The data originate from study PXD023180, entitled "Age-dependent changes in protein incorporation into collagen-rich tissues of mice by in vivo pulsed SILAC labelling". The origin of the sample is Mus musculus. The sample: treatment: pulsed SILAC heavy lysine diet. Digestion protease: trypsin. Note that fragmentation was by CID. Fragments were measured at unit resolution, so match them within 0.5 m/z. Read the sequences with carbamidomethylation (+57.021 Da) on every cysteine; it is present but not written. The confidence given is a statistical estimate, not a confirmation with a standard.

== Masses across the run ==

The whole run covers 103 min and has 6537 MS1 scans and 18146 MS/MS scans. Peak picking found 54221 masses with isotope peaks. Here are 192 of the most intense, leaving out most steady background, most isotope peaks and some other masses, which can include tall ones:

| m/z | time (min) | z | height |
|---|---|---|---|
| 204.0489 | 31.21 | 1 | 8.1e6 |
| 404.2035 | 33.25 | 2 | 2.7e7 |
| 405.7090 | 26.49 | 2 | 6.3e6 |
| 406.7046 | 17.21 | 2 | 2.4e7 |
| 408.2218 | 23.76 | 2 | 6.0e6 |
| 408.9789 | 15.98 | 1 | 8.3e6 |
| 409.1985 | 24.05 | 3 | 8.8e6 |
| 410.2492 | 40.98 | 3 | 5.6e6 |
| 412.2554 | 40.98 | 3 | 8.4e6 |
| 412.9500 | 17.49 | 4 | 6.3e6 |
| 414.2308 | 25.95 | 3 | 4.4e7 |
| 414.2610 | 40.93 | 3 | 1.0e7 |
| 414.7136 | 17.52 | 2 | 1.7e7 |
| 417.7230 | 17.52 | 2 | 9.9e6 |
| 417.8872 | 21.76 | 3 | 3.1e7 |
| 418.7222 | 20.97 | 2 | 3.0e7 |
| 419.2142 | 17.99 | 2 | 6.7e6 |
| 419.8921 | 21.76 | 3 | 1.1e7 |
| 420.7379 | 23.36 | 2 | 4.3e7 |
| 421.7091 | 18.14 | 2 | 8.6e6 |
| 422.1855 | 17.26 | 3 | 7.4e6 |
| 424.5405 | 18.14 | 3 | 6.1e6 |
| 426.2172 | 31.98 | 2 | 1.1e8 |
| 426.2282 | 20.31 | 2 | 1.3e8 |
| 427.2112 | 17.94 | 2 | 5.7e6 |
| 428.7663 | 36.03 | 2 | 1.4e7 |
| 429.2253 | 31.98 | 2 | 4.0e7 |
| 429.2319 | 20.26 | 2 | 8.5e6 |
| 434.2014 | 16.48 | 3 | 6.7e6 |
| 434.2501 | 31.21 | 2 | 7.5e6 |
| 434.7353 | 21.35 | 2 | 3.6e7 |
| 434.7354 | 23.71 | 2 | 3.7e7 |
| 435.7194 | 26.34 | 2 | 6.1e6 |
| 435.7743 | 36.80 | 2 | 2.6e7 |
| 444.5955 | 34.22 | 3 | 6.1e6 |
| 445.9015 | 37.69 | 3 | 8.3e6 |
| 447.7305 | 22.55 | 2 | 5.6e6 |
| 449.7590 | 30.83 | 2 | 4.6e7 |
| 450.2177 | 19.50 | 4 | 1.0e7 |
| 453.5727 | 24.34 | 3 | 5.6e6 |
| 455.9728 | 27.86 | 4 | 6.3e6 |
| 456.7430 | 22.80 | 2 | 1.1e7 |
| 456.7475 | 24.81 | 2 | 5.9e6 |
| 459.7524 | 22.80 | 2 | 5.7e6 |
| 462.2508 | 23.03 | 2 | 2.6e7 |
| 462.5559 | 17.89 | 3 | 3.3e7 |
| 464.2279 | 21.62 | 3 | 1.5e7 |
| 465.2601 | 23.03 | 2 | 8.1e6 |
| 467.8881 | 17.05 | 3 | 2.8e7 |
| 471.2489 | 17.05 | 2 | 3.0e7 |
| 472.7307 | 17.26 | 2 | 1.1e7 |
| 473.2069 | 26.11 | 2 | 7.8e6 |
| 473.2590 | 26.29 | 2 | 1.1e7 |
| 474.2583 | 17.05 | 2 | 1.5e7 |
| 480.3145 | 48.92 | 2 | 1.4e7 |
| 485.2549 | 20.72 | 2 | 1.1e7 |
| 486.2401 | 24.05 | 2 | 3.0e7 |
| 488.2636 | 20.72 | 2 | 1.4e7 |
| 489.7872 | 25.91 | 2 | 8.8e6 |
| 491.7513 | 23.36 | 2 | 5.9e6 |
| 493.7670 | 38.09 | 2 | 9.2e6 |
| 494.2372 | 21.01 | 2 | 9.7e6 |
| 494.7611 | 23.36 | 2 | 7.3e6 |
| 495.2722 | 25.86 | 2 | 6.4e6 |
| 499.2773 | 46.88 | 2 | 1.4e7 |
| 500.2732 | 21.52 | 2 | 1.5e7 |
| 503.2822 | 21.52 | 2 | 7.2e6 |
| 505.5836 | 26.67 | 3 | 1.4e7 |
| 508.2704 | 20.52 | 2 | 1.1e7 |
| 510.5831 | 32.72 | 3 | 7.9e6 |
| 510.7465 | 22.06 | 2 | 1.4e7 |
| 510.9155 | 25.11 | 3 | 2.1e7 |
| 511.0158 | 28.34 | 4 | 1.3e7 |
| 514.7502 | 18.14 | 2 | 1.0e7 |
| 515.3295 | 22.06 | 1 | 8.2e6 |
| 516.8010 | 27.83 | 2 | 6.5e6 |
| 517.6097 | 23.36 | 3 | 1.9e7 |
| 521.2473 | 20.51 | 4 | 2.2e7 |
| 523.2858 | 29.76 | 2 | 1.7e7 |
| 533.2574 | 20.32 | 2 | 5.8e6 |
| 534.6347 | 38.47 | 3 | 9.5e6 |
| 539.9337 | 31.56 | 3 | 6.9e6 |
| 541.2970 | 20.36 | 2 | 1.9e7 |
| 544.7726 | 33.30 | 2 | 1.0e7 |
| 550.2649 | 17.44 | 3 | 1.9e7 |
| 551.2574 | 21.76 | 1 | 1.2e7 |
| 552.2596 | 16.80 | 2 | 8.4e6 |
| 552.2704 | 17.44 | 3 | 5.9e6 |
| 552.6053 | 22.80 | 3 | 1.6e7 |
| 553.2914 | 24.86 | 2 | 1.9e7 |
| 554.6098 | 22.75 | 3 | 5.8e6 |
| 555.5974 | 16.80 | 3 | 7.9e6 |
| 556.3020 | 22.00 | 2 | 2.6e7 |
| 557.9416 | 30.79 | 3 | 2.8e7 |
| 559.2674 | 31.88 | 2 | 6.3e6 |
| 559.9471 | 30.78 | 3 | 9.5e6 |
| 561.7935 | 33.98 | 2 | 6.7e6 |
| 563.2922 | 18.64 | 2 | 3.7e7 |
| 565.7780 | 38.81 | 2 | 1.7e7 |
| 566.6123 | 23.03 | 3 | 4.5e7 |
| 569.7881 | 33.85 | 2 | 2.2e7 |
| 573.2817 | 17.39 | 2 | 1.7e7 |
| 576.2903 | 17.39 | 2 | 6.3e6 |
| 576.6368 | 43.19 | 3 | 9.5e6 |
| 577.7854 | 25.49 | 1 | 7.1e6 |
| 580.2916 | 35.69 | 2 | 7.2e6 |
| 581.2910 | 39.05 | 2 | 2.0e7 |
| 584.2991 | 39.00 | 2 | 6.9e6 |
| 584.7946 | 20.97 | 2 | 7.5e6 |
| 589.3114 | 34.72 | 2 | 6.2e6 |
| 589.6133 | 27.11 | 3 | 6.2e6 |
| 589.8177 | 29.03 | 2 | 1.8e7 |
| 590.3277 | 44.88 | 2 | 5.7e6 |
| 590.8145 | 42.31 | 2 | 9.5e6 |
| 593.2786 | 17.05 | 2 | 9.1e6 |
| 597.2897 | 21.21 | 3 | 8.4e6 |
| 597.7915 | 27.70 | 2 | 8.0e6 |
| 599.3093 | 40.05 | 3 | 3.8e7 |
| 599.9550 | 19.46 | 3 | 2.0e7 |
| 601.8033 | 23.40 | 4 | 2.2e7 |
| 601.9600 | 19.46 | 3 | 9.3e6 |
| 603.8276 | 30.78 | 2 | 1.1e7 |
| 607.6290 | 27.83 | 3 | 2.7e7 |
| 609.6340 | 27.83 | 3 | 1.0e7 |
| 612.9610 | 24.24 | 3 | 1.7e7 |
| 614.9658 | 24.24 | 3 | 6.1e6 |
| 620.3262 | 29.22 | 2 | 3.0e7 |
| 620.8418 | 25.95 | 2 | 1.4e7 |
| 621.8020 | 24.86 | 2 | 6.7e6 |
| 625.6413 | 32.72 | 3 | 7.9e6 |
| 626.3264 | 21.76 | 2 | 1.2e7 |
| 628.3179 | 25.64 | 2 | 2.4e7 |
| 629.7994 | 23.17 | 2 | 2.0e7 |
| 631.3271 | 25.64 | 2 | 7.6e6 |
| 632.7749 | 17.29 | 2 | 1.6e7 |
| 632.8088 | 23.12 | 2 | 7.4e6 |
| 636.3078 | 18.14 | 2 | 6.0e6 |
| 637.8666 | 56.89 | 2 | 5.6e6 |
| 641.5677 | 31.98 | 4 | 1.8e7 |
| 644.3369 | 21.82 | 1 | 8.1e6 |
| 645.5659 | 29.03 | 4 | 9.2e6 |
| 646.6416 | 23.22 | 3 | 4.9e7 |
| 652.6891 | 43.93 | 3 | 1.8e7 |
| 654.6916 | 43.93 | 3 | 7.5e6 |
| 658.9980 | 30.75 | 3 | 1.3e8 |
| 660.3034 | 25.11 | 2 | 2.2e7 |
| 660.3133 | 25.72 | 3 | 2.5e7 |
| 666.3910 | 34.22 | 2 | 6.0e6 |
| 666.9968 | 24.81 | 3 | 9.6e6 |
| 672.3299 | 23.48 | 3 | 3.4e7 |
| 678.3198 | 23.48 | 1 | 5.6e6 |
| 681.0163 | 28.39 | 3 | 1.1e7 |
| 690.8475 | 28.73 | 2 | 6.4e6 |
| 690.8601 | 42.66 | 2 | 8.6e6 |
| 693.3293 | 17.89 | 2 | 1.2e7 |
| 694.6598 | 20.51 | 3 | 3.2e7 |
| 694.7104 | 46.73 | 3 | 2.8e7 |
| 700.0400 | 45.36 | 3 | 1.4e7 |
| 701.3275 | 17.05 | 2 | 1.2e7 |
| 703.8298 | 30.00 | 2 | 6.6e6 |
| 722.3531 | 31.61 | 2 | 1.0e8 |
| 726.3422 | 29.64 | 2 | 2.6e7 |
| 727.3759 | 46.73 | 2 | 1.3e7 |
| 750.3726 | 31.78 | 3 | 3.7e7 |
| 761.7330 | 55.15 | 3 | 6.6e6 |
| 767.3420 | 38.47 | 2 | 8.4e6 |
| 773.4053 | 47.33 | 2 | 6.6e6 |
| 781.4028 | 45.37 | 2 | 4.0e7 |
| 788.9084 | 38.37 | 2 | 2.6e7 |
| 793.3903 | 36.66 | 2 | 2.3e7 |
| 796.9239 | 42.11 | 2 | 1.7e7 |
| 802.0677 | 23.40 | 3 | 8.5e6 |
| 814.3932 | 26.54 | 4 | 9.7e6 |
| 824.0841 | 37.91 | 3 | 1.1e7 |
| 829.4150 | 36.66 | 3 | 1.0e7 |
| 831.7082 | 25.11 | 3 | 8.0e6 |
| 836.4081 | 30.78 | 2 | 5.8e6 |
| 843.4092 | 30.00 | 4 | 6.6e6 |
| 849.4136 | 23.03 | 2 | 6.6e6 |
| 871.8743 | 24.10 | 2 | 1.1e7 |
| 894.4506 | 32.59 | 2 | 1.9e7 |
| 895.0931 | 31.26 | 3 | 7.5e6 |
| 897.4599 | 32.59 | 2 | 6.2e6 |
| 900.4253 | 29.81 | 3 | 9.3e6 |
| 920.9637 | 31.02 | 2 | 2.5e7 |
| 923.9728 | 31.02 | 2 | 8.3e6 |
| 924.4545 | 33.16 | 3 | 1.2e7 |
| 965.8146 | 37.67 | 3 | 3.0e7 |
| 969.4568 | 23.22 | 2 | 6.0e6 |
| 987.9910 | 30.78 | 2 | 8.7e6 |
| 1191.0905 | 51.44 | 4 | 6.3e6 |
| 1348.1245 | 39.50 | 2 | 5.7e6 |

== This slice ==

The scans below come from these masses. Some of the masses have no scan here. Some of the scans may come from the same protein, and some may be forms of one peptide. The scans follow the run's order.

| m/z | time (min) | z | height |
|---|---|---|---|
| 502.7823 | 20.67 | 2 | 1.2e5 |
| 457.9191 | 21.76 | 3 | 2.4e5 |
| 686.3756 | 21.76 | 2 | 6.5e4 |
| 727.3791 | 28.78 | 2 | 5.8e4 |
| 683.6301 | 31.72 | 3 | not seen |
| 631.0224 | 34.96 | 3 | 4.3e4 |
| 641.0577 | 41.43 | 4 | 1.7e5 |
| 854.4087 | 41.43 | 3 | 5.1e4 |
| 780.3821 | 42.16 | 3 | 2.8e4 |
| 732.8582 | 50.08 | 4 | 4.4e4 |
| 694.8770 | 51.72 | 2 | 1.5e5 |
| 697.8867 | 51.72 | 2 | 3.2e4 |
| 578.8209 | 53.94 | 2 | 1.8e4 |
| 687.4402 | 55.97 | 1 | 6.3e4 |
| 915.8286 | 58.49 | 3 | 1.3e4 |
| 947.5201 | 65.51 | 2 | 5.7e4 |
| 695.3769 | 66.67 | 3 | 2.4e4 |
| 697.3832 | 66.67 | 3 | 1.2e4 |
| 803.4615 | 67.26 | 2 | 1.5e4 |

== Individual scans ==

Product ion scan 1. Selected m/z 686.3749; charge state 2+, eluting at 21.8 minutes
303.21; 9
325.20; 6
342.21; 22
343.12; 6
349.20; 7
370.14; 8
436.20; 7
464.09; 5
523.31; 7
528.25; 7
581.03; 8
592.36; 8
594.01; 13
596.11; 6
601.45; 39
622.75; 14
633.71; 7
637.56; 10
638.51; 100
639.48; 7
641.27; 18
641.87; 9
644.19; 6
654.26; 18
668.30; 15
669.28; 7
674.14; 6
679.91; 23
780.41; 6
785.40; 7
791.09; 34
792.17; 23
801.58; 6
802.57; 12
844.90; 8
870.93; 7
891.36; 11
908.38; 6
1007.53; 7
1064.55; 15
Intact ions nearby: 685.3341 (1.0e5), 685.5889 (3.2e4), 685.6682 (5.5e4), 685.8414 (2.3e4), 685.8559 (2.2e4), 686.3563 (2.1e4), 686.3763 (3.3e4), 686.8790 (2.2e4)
Peak identities: {"y5": 523.31, "y8": 780.41, "y9": 908.38, "y10": 1007.53, "y11": 1064.55, "y12^2+": 601.45, "b5": 464.09, "b6": 592.36, "y9-NH3": 891.36, "a5": 436.20}
Suggested sequence: VAHGVQTGVNQAGK(+6)
Posterior probability: 0.99

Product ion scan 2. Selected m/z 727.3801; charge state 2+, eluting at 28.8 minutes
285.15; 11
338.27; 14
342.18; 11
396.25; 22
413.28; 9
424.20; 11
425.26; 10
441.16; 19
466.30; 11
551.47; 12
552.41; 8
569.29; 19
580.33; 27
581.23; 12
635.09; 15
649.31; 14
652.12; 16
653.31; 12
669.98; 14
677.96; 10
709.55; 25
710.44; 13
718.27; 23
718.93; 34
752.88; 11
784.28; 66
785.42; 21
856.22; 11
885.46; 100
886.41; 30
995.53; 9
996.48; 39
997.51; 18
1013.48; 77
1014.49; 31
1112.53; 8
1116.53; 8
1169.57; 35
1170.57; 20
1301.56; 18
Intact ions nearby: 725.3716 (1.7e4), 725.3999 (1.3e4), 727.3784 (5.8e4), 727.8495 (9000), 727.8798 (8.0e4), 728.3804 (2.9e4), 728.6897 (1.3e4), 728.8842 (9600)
Peak identities: {"y3": 338.27, "y4": 466.30, "y5": 580.33, "y7": 784.28, "y8": 885.46, "y9": 1013.48, "y10": 1112.53, "y11": 1169.57, "y12^2+": 649.31, "y13^2+": 677.96, "b3": 285.15, "b4": 342.18, "b5": 441.16, "b6": 569.29, "b11": 1116.53, "b13": 1301.56, "y9-H2O": 995.53, "y9-NH3": 996.48, "b5-NH3": 424.20, "a5": 413.28, "precursor-H2O^2+": 718.27, "y5 13C": 581.23, "y7 13C": 785.42, "y8 13C": 886.41, "y9-NH3 13C": 997.51, "y9 13C": 1014.49, "y11 13C": 1170.57}
Suggested sequence: VGQGVQTGFNQGQK(+6)
Posterior probability: 0.99

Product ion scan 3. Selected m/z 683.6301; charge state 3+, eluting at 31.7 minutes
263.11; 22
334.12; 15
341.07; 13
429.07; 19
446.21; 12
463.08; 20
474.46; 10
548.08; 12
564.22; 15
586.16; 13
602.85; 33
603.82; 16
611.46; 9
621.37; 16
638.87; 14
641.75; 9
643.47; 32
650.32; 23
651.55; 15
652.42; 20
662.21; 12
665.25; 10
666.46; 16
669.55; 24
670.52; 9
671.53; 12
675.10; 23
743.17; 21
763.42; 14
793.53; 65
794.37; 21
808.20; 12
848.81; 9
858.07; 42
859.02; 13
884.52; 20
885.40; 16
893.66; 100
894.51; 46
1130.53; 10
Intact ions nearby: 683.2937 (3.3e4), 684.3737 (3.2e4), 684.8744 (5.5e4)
Peak identities: {"y6": 621.37, "y11^2+": 548.08, "y13^2+": 669.55, "y14^2+": 743.17, "y15^2+": 793.53, "y16^2+": 858.07, "y17^2+": 893.66, "b2": 263.11, "b3": 334.12, "b4": 463.08, "b5": 564.22, "y17-H2O^2+": 884.52}
Suggested sequence: DM(ox)AETFDQGAHHAFGQGGR at M+1
Posterior probability: 0.99

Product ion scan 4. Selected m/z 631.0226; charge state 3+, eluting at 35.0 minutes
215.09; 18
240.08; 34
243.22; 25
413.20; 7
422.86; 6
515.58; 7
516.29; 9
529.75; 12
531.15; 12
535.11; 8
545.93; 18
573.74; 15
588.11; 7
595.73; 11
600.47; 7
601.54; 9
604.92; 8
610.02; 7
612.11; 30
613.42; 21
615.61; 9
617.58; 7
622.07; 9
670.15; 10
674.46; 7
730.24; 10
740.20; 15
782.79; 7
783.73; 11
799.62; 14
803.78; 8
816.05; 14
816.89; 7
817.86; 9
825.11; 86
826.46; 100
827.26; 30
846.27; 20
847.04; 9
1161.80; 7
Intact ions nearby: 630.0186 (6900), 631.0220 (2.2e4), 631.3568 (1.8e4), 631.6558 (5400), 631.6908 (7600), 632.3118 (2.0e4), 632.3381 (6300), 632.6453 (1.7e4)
Peak identities: {"y2": 240.08, "y7": 730.24, "y16^2+": 825.11, "b2": 243.22, "b11": 1161.80, "b16^2+": 826.46, "y16-H2O^2+": 816.05, "b12-H2O^2+": 622.07, "a2 or b4^2+": 215.09, "b6 or y6-H2O": 613.42, "b16-H2O^2+ or b16-NH3^2+": 817.86}
Suggested sequence: LEGELALADK(+6)DVAAK(+6)DSK(+6)
Posterior probability: 0.60

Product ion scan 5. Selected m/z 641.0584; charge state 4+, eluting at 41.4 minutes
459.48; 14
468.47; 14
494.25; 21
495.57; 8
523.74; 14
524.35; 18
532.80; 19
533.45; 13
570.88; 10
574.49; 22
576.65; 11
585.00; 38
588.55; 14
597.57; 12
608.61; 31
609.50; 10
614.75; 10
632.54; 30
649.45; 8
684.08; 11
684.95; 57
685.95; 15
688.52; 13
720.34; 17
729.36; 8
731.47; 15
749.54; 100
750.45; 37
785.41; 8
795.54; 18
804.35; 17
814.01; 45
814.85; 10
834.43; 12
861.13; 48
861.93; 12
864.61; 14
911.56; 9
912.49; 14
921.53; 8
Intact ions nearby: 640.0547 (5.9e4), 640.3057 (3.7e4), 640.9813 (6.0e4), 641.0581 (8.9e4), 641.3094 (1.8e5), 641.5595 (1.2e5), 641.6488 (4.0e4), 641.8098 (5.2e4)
Peak identities: {"y7": 785.41, "y10^2+": 585.00, "y11^2+": 649.45, "y12^2+": 684.95, "y13^2+": 749.54, "y14^2+": 814.01, "y15^2+": 864.61, "y16^2+": 921.53, "b4": 494.25, "b6": 720.34, "b7": 834.43, "b8^2+": 468.47, "b9^2+": 532.80, "b10^2+": 597.57, "b11^2+": 632.54}
Suggested sequence: K(+6)PFDPENTEEAEFHVDESTTVK(+6)
Posterior probability: 0.90

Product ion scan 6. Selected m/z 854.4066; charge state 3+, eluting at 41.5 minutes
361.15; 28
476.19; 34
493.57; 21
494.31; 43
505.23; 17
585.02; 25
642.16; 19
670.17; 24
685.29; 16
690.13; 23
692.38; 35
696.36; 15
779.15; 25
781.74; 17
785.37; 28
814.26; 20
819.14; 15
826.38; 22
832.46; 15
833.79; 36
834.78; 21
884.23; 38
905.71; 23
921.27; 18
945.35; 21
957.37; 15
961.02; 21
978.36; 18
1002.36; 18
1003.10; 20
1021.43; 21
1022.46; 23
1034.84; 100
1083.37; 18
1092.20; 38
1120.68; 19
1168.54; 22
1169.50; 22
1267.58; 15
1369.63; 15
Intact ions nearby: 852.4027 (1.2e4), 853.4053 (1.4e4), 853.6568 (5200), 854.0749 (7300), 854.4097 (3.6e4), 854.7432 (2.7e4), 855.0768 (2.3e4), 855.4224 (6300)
Same neutral mass as scan 5, at another charge and at about the same time. The peaks in common include that scan's b4, y7, y10^2+, y12^2+, y14^2+ and y16^2+.
Peak identities: {"y6": 670.17, "y7": 785.37, "y8": 884.23, "y9": 1021.43, "y10": 1168.54, "y10^2+": 585.02, "y12^2+": 685.29, "y14^2+": 814.26, "y16^2+": 921.27, "y18^2+": 1034.84, "y18^3+": 690.13, "y19^2+": 1092.20, "b4": 494.31, "b4-H2O": 476.19, "a6": 692.38, "b3-H2O or b6^2+": 361.15}
Suggested sequence: K(+6)PFDPENTEEAEFHVDESTTVK(+6)
Posterior probability: 0.99

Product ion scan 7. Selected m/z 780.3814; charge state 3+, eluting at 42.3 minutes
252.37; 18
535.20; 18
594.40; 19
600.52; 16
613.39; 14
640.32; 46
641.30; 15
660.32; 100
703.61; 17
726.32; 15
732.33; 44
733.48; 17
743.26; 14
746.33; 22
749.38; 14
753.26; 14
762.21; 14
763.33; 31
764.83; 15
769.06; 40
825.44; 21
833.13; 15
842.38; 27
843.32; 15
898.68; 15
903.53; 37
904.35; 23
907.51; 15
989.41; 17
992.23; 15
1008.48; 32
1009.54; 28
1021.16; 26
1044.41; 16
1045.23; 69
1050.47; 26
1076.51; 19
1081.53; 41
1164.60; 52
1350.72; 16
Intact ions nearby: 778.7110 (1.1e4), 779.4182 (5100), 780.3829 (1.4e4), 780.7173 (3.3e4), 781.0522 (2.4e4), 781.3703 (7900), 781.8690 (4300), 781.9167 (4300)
Peak identities: {"y6": 703.61, "y8": 903.53, "y9": 1050.47, "y10": 1164.60, "y12": 1350.72, "y13^2+": 749.38, "y18^2+": 1044.41, "b6": 743.26, "b7": 842.38, "b8": 989.41, "b9": 1076.51, "b6-NH3": 726.32, "b7-NH3": 825.44, "b7 13C": 843.32, "y8 13C": 904.35}
Suggested sequence: NHYQAEVFSVNFAESEEAK(+6)K(+6)
Posterior probability: 0.99

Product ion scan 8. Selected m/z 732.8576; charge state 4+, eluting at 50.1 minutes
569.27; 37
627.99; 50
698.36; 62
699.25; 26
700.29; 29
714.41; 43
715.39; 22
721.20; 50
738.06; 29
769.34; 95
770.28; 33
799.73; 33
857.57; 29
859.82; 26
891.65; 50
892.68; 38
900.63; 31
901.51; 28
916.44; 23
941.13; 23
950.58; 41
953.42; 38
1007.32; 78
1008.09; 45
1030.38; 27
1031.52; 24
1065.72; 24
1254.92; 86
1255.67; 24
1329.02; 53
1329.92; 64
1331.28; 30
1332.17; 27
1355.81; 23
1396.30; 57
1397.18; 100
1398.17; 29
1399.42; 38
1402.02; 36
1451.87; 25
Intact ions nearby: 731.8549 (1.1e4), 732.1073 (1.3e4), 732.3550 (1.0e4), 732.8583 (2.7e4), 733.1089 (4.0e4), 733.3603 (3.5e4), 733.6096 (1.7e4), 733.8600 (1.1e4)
Peak identities: {"y5": 569.27, "y6": 698.36, "y7": 769.34, "y8": 916.44, "y9": 1030.38, "b15^2+": 900.63, "b17^2+": 1007.32, "b22^3+": 859.82, "b16-H2O^2+": 941.13, "y6 13C": 699.25, "y7 13C": 770.28}
Suggested sequence: FLEEAK(+6)NHYQAEVFSVNFAESEEAK(+6)
Posterior probability: 0.90

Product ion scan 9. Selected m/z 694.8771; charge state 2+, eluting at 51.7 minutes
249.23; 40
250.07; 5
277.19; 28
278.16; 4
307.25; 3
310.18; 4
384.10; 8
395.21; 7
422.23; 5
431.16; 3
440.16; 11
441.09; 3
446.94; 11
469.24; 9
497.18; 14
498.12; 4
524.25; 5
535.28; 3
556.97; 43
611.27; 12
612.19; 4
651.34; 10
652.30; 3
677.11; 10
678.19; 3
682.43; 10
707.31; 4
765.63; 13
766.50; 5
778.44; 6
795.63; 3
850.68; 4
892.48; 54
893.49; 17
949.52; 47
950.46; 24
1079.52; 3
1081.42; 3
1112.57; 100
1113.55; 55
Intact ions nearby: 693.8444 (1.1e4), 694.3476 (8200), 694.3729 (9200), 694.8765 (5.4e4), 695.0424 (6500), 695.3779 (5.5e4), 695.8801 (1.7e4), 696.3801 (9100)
Peak identities: {"y2": 310.18, "y4": 524.25, "y5": 611.27, "y6": 682.43, "y8": 892.48, "y8^2+": 446.94, "y9": 949.52, "y10": 1112.57, "y10^2+": 556.97, "b2": 277.19, "b3": 440.16, "b4": 497.18, "b6": 707.31, "b10": 1079.52, "b3-H2O": 422.23, "a2": 249.23, "a4": 469.24, "b3 13C": 441.09, "b4 13C": 498.12, "y5 13C": 612.19, "y8 13C": 893.49, "y9 13C": 950.46, "y10 13C": 1113.55}
Suggested sequence: YIYGPIASTIYK
Posterior probability: 0.99

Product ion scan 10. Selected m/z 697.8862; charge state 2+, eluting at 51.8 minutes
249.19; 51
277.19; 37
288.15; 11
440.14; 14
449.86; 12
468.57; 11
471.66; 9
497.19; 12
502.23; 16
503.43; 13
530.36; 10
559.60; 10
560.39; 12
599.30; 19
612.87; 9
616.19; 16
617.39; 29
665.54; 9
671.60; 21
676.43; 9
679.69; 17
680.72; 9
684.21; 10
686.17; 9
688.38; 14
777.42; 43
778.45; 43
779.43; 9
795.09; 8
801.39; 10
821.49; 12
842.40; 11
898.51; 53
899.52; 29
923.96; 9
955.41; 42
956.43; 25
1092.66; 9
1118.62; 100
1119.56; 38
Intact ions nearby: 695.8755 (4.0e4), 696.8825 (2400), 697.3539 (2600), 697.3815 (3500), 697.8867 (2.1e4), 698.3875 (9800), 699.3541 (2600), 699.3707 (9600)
Against scan 9, this peptide measures about 6.02 Da heavier. Shared peaks include that scan's b2, b3 and b4. Moved by the same mass, divided by the ion's charge: scan 9's y4 to 530.36, y5 to 617.39, y6 to 688.38, y8 to 898.51, y8^2+ to 449.86.
Peak identities: {"y4": 530.36, "y5": 617.39, "y6": 688.38, "y7": 801.39, "y8": 898.51, "y8^2+": 449.86, "y9": 955.41, "y10": 1118.62, "b2": 277.19, "b3": 440.14, "b4": 497.19, "b7": 778.45, "y5-H2O": 599.30, "a2": 249.19, "b7 13C": 779.43, "y8 13C": 899.52, "y9 13C": 956.43, "y10 13C": 1119.56}
Suggested sequence: YIYGPIASTIYK(+6)
Posterior probability: 0.99

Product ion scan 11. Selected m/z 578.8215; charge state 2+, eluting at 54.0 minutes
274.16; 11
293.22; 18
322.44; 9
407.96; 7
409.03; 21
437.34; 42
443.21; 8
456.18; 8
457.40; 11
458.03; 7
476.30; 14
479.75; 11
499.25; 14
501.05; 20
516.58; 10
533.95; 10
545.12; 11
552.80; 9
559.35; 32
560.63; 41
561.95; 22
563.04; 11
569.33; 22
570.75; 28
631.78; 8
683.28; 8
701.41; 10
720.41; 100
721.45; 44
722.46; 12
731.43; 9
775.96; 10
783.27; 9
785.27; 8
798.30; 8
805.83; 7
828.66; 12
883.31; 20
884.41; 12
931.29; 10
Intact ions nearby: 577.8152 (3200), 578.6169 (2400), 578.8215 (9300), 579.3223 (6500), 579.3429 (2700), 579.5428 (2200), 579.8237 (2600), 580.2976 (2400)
Peak identities: {"y4": 476.30, "y6": 720.41, "y7": 883.31, "b3": 274.16, "b4": 437.34, "a4": 409.03, "y6 13C": 721.45, "y7 13C": 884.41}
Suggested sequence: SGEYPFPLIK(+6)
Posterior probability: 0.45

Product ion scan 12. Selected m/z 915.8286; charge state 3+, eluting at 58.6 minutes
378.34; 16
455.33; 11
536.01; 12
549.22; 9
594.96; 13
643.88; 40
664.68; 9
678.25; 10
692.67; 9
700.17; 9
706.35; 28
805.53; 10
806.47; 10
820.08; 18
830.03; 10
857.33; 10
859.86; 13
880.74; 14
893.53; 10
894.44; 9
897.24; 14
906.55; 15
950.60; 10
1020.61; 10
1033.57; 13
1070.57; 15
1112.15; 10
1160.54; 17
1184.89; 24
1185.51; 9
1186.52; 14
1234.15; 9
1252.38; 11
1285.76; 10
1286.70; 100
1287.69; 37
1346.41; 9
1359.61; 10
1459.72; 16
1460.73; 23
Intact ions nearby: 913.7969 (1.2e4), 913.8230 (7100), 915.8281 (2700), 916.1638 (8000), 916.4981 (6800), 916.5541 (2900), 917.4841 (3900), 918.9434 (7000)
Peak identities: {"y4": 378.34, "y8": 805.53, "y10": 1033.57, "y13": 1286.70, "y13^2+": 643.88, "y20^2+": 1020.61, "b8": 706.35, "b12": 1160.54, "b15": 1459.72, "b24^2+": 1184.89, "y13 13C": 1287.69}
Suggested sequence: GAK(+6)GEVSAPDLEVSLPGVEVDIQAPGAK(+6)
Posterior probability: 0.90

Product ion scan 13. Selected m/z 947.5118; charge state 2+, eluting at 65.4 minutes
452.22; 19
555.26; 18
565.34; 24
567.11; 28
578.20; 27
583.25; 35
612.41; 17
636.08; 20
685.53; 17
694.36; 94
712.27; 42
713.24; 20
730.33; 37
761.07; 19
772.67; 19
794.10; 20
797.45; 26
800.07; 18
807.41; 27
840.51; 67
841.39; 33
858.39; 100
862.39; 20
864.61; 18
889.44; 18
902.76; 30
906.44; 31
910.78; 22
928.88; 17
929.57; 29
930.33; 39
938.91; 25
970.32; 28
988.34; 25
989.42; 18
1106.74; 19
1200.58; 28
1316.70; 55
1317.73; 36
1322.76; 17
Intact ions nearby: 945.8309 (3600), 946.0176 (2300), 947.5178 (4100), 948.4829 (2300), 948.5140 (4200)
Peak identities: {"y6": 694.36, "y7": 807.41, "y8": 906.44, "y12": 1316.70, "b5": 578.20, "b9": 988.34, "b11": 1200.58, "b8 or y8-NH3": 889.44, "b9 13C": 989.42, "y12 13C": 1317.73}
Suggested sequence: LFDSDPITVVLPEEVSK(+6)
Posterior probability: 0.90

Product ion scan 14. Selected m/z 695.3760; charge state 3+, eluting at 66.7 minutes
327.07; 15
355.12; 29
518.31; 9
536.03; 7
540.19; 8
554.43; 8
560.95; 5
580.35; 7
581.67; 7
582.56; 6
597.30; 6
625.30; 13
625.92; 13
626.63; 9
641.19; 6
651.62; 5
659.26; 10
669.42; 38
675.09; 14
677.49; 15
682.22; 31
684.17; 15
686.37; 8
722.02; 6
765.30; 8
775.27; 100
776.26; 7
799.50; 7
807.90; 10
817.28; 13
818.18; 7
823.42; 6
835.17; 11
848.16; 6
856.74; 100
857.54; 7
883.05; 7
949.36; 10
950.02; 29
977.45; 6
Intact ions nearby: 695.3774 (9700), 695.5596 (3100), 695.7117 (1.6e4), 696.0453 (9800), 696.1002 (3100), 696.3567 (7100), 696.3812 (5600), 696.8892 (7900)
Peak identities: {"y9^2+": 540.19, "y11^2+": 625.30, "y12^2+": 682.22, "y13^2+": 775.27, "y14^2+": 856.74, "y16^2+": 950.02, "b5": 536.03, "b7": 835.17, "b4-H2O": 355.12, "b5-H2O": 518.31, "b7-H2O": 817.28, "b7-H2O 13C": 818.18}
Suggested sequence: ADGEYWLGLQNLHLLTLK
Posterior probability: 0.90

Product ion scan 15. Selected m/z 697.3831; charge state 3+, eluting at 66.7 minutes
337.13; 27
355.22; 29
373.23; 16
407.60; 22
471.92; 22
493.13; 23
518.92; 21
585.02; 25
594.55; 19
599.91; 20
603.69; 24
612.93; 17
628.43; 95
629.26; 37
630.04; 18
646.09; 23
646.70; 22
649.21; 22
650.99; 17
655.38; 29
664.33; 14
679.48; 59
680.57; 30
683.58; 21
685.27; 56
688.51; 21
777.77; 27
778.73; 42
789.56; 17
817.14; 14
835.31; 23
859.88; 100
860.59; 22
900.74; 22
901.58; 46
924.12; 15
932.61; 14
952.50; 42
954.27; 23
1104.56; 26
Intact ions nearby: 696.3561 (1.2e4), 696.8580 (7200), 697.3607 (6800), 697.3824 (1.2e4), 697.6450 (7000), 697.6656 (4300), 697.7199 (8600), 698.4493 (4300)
Relative to scan 14, this peptide measures about 6.02 Da heavier. The peaks in common include that scan's b7. Moved by the same mass, divided by the ion's charge: that scan's y11^2+ to 628.43, y12^2+ to 685.27, y14^2+ to 859.88.
Peak identities: {"y10^2+": 599.91, "y11^2+": 628.43, "y12^2+": 685.27, "y14^2+": 859.88, "y15^2+": 924.12, "y16^2+": 952.50, "b4": 373.23, "b7": 835.31, "b4-H2O": 355.22}
Suggested sequence: ADGEYWLGLQNLHLLTLK(+6)
Posterior probability: 0.90

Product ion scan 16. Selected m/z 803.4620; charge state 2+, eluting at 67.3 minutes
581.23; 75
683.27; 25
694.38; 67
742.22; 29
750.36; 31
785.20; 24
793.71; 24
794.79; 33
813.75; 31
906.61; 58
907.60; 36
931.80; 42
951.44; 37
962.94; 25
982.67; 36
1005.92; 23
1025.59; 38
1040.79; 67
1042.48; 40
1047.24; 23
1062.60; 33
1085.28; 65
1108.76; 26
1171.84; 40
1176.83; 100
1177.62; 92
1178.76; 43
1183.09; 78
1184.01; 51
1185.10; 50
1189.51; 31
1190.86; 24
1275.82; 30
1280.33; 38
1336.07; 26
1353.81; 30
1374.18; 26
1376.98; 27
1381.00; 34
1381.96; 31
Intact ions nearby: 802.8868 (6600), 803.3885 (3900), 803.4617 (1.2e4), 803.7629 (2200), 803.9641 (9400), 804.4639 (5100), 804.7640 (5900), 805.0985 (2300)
Peak identities: {"y5": 581.23, "y6": 694.38, "y7": 793.71, "y8": 906.61, "y9": 1005.92, "y10": 1062.60, "y11": 1176.83, "y12": 1275.82, "b10": 1025.59, "b7-NH3": 683.27, "precursor-H2O^2+": 794.79, "y8 13C": 907.60}
Suggested sequence: SDQVNGVLVLSLLDK(+6)
Posterior probability: 0.99

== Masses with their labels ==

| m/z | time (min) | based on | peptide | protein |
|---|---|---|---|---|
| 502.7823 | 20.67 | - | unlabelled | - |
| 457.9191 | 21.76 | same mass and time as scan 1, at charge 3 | VAHGVQTGVNQAGK(+6) | Sbsn |
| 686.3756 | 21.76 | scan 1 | VAHGVQTGVNQAGK(+6) | Sbsn |
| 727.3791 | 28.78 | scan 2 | VGQGVQTGFNQGQK(+6) | Sbsn |
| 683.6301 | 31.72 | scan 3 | DM(ox)AETFDQGAHHAFGQGGR at M+1 | Sbsn |
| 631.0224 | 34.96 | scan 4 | LEGELALADK(+6)DVAAK(+6)DSK(+6) (uncertain) | Ahnak2, if the peptide is right |
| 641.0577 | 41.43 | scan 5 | K(+6)PFDPENTEEAEFHVDESTTVK(+6) | Serpina1c (or a close relative) |
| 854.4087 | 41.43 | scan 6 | K(+6)PFDPENTEEAEFHVDESTTVK(+6) | Serpina1c (or a close relative) |
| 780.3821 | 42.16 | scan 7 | NHYQAEVFSVNFAESEEAK(+6)K(+6) | Serpina1c (or a close relative) |
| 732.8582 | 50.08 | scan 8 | FLEEAK(+6)NHYQAEVFSVNFAESEEAK(+6) | Serpina1c (or a close relative) |
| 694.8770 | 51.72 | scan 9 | YIYGPIASTIYK | Cpa3 |
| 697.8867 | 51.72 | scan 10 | YIYGPIASTIYK(+6) | Cpa3 |
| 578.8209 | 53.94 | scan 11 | SGEYPFPLIK(+6) (only a guess) | Acadm, if the peptide is right |
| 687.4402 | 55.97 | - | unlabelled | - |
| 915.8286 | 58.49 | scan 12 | GAK(+6)GEVSAPDLEVSLPGVEVDIQAPGAK(+6) | Ahnak2 |
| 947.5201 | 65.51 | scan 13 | LFDSDPITVVLPEEVSK(+6) | Clu |
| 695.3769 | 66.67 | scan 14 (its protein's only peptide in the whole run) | ADGEYWLGLQNLHLLTLK | Mfap4 (rests on one peptide) |
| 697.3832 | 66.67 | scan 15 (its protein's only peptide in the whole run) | ADGEYWLGLQNLHLLTLK(+6) | Mfap4 (rests on one peptide) |
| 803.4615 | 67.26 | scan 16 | SDQVNGVLVLSLLDK(+6) | Cavin1 |

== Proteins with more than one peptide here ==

- Scans 1, 2 and 3: 3 peptides of Suprabasin (Sbsn, Q8CIT9). These scans cover residues 398-416, 547-560 and 565-578 of its 700 residues.
- Scans 5, 6, 7 and 8: 3 peptides of Alpha-1-antitrypsin 1-3 (Serpina1c, Q00896). These scans cover residues 148-173 and 214-235 of its 412 residues. Each could also come from a close relative.